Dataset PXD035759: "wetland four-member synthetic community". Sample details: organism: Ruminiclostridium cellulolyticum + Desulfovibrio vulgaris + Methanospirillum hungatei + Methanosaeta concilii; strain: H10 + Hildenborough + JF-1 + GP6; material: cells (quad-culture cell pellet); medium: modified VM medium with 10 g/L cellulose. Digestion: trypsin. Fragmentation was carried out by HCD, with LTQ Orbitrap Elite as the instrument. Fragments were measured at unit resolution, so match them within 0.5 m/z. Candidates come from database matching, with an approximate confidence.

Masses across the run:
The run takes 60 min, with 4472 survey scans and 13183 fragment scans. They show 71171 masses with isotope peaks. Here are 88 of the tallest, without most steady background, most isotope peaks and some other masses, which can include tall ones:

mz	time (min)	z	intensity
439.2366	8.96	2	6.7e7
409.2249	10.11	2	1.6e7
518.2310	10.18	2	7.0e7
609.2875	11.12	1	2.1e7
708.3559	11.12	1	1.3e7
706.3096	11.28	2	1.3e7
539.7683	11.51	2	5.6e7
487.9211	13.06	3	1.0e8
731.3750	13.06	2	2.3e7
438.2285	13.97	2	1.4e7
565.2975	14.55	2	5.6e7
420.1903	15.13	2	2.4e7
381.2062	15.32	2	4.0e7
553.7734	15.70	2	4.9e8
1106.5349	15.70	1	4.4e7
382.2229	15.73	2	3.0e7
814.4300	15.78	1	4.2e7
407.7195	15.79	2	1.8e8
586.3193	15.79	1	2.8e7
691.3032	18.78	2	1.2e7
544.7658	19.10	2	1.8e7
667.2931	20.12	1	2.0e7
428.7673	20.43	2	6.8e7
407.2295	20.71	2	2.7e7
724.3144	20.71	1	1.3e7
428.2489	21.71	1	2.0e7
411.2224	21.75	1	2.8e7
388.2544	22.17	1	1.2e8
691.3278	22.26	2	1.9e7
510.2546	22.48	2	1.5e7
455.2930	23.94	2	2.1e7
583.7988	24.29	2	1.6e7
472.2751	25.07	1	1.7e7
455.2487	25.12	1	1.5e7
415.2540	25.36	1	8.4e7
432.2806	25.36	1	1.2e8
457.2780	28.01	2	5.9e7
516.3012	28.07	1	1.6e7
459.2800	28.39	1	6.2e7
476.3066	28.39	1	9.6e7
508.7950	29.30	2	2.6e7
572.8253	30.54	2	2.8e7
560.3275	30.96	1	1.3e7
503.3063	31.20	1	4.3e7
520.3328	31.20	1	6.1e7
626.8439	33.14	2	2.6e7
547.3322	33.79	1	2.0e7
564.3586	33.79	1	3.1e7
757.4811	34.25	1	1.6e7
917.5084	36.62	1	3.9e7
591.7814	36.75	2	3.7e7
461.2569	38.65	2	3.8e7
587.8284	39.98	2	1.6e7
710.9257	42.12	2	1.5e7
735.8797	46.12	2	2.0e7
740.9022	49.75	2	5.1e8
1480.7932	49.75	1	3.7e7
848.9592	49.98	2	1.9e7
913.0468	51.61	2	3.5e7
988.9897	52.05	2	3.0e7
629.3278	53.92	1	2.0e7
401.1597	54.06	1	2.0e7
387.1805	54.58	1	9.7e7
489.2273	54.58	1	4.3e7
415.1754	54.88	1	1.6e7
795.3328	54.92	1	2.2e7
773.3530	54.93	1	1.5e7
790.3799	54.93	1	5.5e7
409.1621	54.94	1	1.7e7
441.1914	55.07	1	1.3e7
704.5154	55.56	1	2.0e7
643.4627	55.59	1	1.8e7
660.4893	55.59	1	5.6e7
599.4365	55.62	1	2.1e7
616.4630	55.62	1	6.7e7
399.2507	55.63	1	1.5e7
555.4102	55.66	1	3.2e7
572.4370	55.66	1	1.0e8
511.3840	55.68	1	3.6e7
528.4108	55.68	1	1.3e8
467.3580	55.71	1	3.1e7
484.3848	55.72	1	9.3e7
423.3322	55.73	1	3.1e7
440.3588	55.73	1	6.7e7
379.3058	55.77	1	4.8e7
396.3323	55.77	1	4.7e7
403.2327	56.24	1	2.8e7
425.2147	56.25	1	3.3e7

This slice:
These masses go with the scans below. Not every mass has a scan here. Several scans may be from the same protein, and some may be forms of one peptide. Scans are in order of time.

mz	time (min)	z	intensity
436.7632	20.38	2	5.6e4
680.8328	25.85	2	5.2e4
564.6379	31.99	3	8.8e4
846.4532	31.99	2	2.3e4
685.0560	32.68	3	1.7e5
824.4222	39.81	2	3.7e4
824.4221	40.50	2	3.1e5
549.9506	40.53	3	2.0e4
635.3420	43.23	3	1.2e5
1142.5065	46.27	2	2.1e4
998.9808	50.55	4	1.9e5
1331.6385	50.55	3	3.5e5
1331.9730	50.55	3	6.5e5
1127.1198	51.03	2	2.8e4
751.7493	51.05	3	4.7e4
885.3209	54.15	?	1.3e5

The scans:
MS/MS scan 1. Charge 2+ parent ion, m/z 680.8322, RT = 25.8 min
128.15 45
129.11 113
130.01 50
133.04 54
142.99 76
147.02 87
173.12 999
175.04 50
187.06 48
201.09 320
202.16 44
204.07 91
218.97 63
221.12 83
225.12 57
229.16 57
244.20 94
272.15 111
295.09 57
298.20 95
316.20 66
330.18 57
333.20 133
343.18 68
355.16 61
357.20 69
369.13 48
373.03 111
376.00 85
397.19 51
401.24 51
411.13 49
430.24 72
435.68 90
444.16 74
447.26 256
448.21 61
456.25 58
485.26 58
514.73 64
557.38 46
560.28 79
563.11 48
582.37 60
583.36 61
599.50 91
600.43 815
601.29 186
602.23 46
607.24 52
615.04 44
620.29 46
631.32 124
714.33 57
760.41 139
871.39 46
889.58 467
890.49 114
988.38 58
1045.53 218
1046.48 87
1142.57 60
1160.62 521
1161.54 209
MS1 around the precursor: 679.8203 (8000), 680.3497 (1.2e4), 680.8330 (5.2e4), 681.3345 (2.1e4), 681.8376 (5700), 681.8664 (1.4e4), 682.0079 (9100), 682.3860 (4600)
Ions assigned:
- y1 +K, 147.02
- y2 +G, 204.07
- y3 +E, 333.20
- y4 +N, 447.26
- y5 +I, 560.28
- y6 +A, 631.32
- y7 +E, 760.41
- y8 +E, 889.58
- y10 +GV, 1045.53
- y11 +D, 1160.62
- b2 +TV, 201.09
- b4 +DG, 373.03
- y1-H2O, 129.11
- y2-NH3, 187.06
- y4-NH3, 430.24
- y8-H2O, 871.39
- y11-H2O, 1142.57
- b3-H2O, 298.20
- b4-H2O, 355.16
- b6-H2O, 583.36
- a2, 173.12
- a5, 444.16
- y4 13C, 448.21
- y8 13C, 890.49
- y10 13C, 1046.48
- y11 13C, 1161.54
Possible peptides: {"TVDGVEEAINEGK": "confident, 99%"}
Source protein: PHP domain protein (Ccel_0818, B8I8G3)

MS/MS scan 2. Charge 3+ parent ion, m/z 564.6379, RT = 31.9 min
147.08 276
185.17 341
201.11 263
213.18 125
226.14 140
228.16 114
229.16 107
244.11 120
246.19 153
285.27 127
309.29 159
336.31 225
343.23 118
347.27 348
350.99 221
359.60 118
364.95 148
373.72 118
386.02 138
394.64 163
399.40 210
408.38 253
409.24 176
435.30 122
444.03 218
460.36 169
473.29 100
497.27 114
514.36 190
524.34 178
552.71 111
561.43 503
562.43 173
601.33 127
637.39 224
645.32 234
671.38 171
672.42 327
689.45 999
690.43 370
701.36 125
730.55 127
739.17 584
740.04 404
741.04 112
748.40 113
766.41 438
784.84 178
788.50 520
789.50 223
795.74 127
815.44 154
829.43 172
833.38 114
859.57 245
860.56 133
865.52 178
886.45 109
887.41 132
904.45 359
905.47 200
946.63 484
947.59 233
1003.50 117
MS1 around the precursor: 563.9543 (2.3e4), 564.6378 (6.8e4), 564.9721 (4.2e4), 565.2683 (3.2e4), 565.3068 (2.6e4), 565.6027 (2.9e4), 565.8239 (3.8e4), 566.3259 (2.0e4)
Ions assigned:
- y1 +K, 147.08
- y2 +V, 246.19
- y3 +T, 347.27
- y4 +I, 460.36
- y5 +T, 561.43
- y6 +Q, 689.45
- y7 +V, 788.50
- y8 +A, 859.57
- y9 +S, 946.63
- y10^2 +T, 524.34
- b2 +DK, 244.11
- b3 +V, 343.23
- b5 +GN, 514.36
- b6 +M, 645.32
- b7^2 +T, 373.72
- b8 +S, 833.38
- b9 +A, 904.45
- b10 +V, 1003.50
- y2-H2O, 228.16
- y6-NH3, 672.42
- b2-H2O, 226.14
- b5-NH3, 497.27
- b8-H2O, 815.44
- b8-H2O^2, 408.38
- b9-H2O, 886.45
- y5 13C, 562.43
- y6 13C, 690.43
- y7 13C, 789.50
- y8 13C, 860.56
- b9 13C, 905.47
- y9 13C, 947.59
Possible peptides: {"DKVGNMTSAVQTITVK": "confident, 99%"}
Source protein: Type 3a cellulose-binding domain protein (Ccel_1491, B8I218)

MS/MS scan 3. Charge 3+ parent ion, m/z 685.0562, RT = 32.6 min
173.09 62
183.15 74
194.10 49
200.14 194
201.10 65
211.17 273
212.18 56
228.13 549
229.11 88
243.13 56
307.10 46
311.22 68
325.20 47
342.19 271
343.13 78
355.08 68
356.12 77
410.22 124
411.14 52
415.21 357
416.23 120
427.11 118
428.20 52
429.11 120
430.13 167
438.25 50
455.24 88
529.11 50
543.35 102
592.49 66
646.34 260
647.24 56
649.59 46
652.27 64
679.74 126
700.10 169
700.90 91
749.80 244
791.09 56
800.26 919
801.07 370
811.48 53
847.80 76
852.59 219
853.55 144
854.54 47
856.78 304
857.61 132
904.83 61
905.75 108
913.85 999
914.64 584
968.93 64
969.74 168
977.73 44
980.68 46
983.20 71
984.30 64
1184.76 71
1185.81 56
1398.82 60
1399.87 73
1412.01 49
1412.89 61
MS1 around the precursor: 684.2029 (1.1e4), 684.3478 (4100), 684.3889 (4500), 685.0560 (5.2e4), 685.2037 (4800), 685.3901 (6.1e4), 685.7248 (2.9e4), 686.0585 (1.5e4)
Ions assigned:
- y4, 415.21
- y5 +K, 543.35
- y8 +PVI, 852.59
- y9 +K, 980.68
- y12^2 +DTT, 649.59
- y13 +T, 1398.82
- y13^2, 700.10
- y14^2 +V, 749.80
- y15^2 +T, 800.26
- y16^2 +I, 856.78
- y17^2 +N, 913.85
- y18^2 +Q, 977.73
- b2 +VQ, 228.13
- b3 +N, 342.19
- b4 +I, 455.24
- y15-H2O^2, 791.09
- b2-NH3, 211.17
- b3-NH3, 325.20
- b4-NH3, 438.25
- a2, 200.14
- y18-H2O^3 or y18-NH3^3, 646.34
- y4 13C, 416.23
- y8 13C, 853.55
Possible peptides: {"VQNITVTDTTKPVIKPLAD": "confident, 99%"}
Source protein: Type 3a cellulose-binding domain protein (Ccel_1491, B8I218)

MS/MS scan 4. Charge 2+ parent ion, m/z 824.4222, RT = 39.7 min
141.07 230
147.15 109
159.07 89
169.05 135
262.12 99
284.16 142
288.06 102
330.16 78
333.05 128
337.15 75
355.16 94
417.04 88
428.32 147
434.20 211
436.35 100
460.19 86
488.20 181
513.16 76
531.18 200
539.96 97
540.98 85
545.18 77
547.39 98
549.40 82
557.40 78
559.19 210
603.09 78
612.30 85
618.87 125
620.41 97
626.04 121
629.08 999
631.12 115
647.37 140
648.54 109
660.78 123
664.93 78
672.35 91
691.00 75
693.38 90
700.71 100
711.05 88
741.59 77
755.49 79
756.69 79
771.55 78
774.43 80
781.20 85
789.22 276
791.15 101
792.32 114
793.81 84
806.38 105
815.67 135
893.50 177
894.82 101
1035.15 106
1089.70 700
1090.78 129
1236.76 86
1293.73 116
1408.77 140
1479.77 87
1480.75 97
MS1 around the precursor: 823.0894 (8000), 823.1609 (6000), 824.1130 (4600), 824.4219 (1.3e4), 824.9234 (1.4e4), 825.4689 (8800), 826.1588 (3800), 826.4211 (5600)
Ions assigned:
- y1 +K, 147.15
- y2 +W, 333.05
- y3 +T, 434.20
- y8, 893.50
- y10 +PV, 1089.70
- y10^2, 545.18
- y11 +F, 1236.76
- y11^2, 618.87
- y12 +G, 1293.73
- y12^2, 647.37
- y13 +D, 1408.77
- y14 +A, 1479.77
- y15^2 +P, 789.22
- b2 +AP, 169.05
- b4 +AD, 355.16
- b6 +GF, 559.19
- b8 +PV, 755.49
- b4-H2O, 337.15
- a2, 141.07
- a6, 531.18
- precursor-H2O^2, 815.67
- W immonium, 159.07
- y10 13C, 1090.78
- y14 13C, 1480.75
Possible peptides: {"APADGFPVGTTTVTWK": "confident, 98%"}
Source protein: Type 3a cellulose-binding domain protein (Ccel_1491, B8I218)

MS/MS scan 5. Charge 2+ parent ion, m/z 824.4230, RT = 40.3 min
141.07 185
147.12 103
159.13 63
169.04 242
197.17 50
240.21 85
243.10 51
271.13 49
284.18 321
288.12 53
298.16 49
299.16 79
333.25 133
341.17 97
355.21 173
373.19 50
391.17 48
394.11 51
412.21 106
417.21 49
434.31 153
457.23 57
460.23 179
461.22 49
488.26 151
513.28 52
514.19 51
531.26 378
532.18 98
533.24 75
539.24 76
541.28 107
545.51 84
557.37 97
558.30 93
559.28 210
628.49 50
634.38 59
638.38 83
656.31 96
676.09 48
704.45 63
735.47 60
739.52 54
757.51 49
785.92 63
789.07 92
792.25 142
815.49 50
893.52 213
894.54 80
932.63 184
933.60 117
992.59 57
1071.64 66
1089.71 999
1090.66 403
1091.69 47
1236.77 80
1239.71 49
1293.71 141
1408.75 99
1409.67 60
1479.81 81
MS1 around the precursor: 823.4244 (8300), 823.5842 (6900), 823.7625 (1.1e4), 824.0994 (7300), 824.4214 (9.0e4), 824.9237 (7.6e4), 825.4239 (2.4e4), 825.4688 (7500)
Same precursor as scan 4. Shared peaks include scan 4's y8, y10, y10^2, y11, y12, y13, y14 and y15^2.
Ions assigned:
- y1 +K, 147.12
- y2 +W, 333.25
- y3 +T, 434.31
- y5 +TV, 634.38
- y6 +T, 735.47
- y8 +GT, 893.52
- y9 +V, 992.59
- y10 +P, 1089.71
- y10^2, 545.51
- y11 +F, 1236.77
- y12 +G, 1293.71
- y13 +D, 1408.75
- y14 +A, 1479.81
- y15^2 +P, 789.07
- b2 +AP, 169.04
- b3 +A, 240.21
- b4 +D, 355.21
- b5 +G, 412.21
- b6 +F, 559.28
- b7 +P, 656.31
- y3-NH3, 417.21
- y10-H2O, 1071.64
- b5-H2O, 394.11
- b6-H2O, 541.28
- b7-H2O, 638.38
- a2, 141.07
- a6, 531.26
- a7, 628.49
- precursor-H2O^2, 815.49
- W immonium, 159.13
- y8 13C, 894.54
- y10 13C, 1090.66
- y13 13C, 1409.67
Possible peptides: {"APADGFPVGTTTVTWK": "confident, 99%"}
Source protein: Type 3a cellulose-binding domain protein (Ccel_1491, B8I218)

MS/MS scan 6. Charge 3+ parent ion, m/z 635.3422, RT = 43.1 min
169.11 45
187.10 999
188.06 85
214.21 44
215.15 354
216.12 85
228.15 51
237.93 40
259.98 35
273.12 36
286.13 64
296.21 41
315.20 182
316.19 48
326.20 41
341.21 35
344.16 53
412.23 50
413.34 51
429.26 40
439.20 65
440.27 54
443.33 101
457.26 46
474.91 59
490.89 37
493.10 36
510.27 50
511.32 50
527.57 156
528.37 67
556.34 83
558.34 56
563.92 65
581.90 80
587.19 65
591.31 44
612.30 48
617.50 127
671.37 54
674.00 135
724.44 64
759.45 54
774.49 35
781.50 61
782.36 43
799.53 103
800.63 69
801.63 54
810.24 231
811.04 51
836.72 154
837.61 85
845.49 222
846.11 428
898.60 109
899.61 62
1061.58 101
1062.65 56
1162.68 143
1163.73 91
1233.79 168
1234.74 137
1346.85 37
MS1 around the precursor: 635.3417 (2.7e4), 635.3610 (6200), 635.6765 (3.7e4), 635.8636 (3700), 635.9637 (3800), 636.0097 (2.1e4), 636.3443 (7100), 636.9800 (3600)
Ions assigned: -
Possible peptides: unassigned

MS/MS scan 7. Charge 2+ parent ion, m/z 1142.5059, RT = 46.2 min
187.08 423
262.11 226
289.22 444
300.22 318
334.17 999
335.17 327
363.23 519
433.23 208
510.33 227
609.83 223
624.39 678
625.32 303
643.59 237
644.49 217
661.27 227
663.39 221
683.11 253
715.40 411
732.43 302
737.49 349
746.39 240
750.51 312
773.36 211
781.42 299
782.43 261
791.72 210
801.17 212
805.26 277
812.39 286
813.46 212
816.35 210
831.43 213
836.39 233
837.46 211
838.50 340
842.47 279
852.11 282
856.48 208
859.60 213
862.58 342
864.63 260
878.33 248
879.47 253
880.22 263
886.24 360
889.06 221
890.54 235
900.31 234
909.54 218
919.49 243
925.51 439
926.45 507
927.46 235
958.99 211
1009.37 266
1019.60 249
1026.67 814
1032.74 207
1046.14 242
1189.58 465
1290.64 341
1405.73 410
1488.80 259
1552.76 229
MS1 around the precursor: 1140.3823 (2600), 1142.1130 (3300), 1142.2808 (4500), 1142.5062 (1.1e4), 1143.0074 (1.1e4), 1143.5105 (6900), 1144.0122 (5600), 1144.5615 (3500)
Ions assigned: -
Possible peptides: no peptide assigned

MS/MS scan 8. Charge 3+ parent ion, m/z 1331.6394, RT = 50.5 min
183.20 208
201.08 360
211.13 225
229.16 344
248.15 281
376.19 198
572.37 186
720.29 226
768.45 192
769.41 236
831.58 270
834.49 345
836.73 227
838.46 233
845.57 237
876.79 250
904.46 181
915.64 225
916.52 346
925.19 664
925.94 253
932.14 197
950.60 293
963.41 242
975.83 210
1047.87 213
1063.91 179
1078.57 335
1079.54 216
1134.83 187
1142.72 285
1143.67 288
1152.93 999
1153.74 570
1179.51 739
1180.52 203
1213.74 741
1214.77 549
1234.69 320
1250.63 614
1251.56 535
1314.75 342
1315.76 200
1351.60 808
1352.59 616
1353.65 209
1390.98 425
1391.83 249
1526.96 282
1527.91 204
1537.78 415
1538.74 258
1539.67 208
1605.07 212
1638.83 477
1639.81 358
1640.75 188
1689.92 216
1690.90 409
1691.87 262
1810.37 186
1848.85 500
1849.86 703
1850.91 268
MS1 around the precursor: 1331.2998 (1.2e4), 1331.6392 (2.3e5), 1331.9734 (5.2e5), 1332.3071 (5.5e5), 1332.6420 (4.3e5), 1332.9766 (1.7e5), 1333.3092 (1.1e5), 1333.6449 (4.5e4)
Ions assigned:
- y2 +TK, 248.15
- y6, 720.29
- y7 +N, 834.49
- y8 +E, 963.41
- y9 +D, 1078.57
- y10 +T, 1179.51
- y11 +A, 1250.63
- y12 +T, 1351.60
- y13 +W, 1537.78
- y13^2, 769.41
- y14 +T, 1638.83
- y15^2 +I, 876.79
- y16 +P, 1848.85
- y16^2, 925.19
- y17^2 +T, 975.83
- y19^2 +GS, 1047.87
- y21^2 +PI, 1152.93
- y25^2, 1390.98
- b2 +DI, 229.16
- b3 +F, 376.19
- b5 +PV, 572.37
- b10, 1142.72
- b11 +A, 1213.74
- b14 +PTD, 1526.96
- b15 +Y, 1689.92
- b15^2, 845.57
- b17^2 +PI, 950.60
- y21-H2O^2, 1143.67
- b2-H2O, 211.13
- b7-H2O, 768.45
- a2, 201.08
- y9 13C, 1079.54
- y10 13C, 1180.52
- b11 13C, 1214.77
- y11 13C, 1251.56
- y12 13C, 1352.59
- b14 13C, 1527.91
- y13 13C, 1538.74
- y14 13C, 1639.81
- y16 13C, 1849.86
Possible peptides: {"DIFPVTIKNNAPTDYPIGSTPITWTATDENNNEDTK": "confident, 99%"}
Source protein: Type 3a cellulose-binding domain protein (Ccel_1491, B8I218)

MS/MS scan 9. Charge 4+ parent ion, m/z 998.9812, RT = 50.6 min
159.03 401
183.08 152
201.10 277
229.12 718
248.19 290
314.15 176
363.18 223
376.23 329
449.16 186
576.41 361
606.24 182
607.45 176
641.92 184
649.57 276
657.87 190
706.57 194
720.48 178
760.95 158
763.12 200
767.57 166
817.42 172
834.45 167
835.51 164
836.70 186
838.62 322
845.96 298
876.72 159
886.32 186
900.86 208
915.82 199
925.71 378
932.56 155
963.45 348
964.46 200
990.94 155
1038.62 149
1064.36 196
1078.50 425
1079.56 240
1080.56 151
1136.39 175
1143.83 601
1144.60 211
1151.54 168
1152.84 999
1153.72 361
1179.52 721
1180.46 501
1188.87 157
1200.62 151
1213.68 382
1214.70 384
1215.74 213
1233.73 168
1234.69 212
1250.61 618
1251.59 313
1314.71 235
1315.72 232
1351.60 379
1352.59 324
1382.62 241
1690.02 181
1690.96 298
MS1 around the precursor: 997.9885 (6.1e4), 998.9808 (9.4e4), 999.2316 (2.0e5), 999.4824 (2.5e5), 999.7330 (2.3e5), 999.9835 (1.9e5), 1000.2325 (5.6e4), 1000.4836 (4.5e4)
Same neutral mass as scan 8, at another charge and at about the same time. The peaks in common include that scan's y7, y8, y9, y10, y11, y12, y15^2 and y21^2.
Ions assigned:
- y2 +TK, 248.19
- y3 +D, 363.18
- y5 +NE, 606.24
- y6 +N, 720.48
- y7 +N, 834.45
- y8 +E, 963.45
- y9 +D, 1078.50
- y10 +T, 1179.52
- y11 +A, 1250.61
- y12 +T, 1351.60
- y15^2 +ITW, 876.72
- y21^2, 1152.84
- b2 +DI, 229.12
- b3 +F, 376.23
- b11, 1213.68
- b13^2 +PT, 706.57
- b15 +DY, 1690.02
- y7-NH3, 817.42
- y19-H2O^2, 1038.62
- a2, 201.10
- W immonium, 159.03
- y8 13C, 964.46
- y9 13C, 1079.56
- y10 13C, 1180.46
- y11 13C, 1251.59
- y12 13C, 1352.59
Possible peptides: {"DIFPVTIKNNAPTDYPIGSTPITWTATDENNNEDTK": "probable, 90%"}
Source protein: Type 3a cellulose-binding domain protein (Ccel_1491, B8I218)

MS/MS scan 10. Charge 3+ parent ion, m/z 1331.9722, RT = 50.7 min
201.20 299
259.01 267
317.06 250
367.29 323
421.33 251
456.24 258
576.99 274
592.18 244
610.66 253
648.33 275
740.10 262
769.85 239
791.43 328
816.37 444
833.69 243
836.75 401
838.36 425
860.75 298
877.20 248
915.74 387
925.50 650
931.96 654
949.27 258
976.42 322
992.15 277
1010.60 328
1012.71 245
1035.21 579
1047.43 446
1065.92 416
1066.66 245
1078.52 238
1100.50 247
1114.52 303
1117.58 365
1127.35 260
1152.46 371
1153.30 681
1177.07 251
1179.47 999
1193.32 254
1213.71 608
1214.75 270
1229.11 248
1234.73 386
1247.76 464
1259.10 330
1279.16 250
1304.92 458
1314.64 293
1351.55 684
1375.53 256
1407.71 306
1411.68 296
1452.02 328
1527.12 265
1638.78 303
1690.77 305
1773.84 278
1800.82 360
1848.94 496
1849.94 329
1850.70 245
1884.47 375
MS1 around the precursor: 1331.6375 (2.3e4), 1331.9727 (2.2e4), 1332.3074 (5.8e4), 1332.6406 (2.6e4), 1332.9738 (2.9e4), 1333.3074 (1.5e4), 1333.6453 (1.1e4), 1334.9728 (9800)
Ions assigned:
- y9, 1078.52
- y10 +T, 1179.47
- y12 +TA, 1351.55
- y14 +TW, 1638.78
- y16 +PI, 1848.94
- y19^2 +GST, 1047.43
- y21^2 +PI, 1152.46
- b11, 1213.71
- b13 +PT, 1411.68
- b23^2, 1229.11
- b26^2 +WTA, 1407.71
- a2, 201.20
- b11 13C, 1214.75
- y16 13C, 1849.94
Possible peptides: {"DIFPVTIKNNAPTDYPIGSTPITWTATDENNNEDTK via the M+1 peak": "probable, 90%"}
Source protein: Type 3a cellulose-binding domain protein (Ccel_1491, B8I218)

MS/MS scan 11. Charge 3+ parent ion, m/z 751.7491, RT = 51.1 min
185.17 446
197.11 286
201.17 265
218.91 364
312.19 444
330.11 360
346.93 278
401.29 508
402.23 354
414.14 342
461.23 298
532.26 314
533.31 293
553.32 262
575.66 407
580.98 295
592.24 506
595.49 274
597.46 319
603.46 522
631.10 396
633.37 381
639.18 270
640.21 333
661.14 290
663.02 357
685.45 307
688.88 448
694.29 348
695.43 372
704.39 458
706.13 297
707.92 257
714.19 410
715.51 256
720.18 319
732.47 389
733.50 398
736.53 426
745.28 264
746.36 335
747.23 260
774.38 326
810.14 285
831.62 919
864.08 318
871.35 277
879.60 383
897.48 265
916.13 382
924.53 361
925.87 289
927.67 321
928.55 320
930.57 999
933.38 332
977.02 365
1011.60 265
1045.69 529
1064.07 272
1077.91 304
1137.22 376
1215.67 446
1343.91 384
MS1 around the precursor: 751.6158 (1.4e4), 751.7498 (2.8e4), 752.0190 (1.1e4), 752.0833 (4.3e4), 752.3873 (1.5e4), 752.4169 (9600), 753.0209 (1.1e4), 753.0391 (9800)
Ions assigned:
- y5, 461.23
- y6 +A, 532.26
- y7 +A, 603.46
- y8 +E, 732.47
- y9 +V, 831.62
- y10 +V, 930.57
- y13 +GDI, 1215.67
- y14 +Q, 1343.91
- b3 +DTI, 330.11
- b4 +A, 401.29
- b4^2, 201.17
- b6 +PV, 597.46
- b18^2, 897.48
- b19^2 +G, 925.87
- y8-NH3, 715.51
- b3-H2O, 312.19
Possible peptides: {"DTIAPVLTVQGDIVVEAAGVGTK": "confident, 99%"}
Source protein: Type 3a cellulose-binding domain protein (Ccel_1491, B8I218)

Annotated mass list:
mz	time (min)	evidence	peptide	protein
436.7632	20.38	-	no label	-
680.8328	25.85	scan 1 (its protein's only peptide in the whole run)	TVDGVEEAINEGK	PHP domain protein (B8I8G3) (rests on one peptide)
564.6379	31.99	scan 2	DKVGNMTSAVQTITVK	Type 3a cellulose-binding domain protein (B8I218)
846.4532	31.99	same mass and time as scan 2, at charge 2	DKVGNMTSAVQTITVK	Type 3a cellulose-binding domain protein (B8I218)
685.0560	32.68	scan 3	VQNITVTDTTKPVIKPLAD	Type 3a cellulose-binding domain protein (B8I218)
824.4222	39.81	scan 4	APADGFPVGTTTVTWK	Type 3a cellulose-binding domain protein (B8I218)
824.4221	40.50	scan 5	APADGFPVGTTTVTWK	Type 3a cellulose-binding domain protein (B8I218)
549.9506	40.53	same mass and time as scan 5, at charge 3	APADGFPVGTTTVTWK	Type 3a cellulose-binding domain protein (B8I218)
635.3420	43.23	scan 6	no label	-
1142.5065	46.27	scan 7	no label	-
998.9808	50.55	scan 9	DIFPVTIKNNAPTDYPIGSTPITWTATDENNNEDTK	Type 3a cellulose-binding domain protein (B8I218)
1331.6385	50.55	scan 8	DIFPVTIKNNAPTDYPIGSTPITWTATDENNNEDTK	Type 3a cellulose-binding domain protein (B8I218)
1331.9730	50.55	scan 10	DIFPVTIKNNAPTDYPIGSTPITWTATDENNNEDTK via the M+1 peak	Type 3a cellulose-binding domain protein (B8I218)
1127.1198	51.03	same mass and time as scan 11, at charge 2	DTIAPVLTVQGDIVVEAAGVGTK	Type 3a cellulose-binding domain protein (B8I218)
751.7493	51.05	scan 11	DTIAPVLTVQGDIVVEAAGVGTK	Type 3a cellulose-binding domain protein (B8I218)
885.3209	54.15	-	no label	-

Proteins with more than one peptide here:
- Scans 2, 3, 4, 5, 8, 9, 10 and 11: 5 peptides of Type 3a cellulose-binding domain protein (Ccel_1491, B8I218). These scans cover residues 503-518, 521-559, 755-773 and 946-981 of its 2344 residues.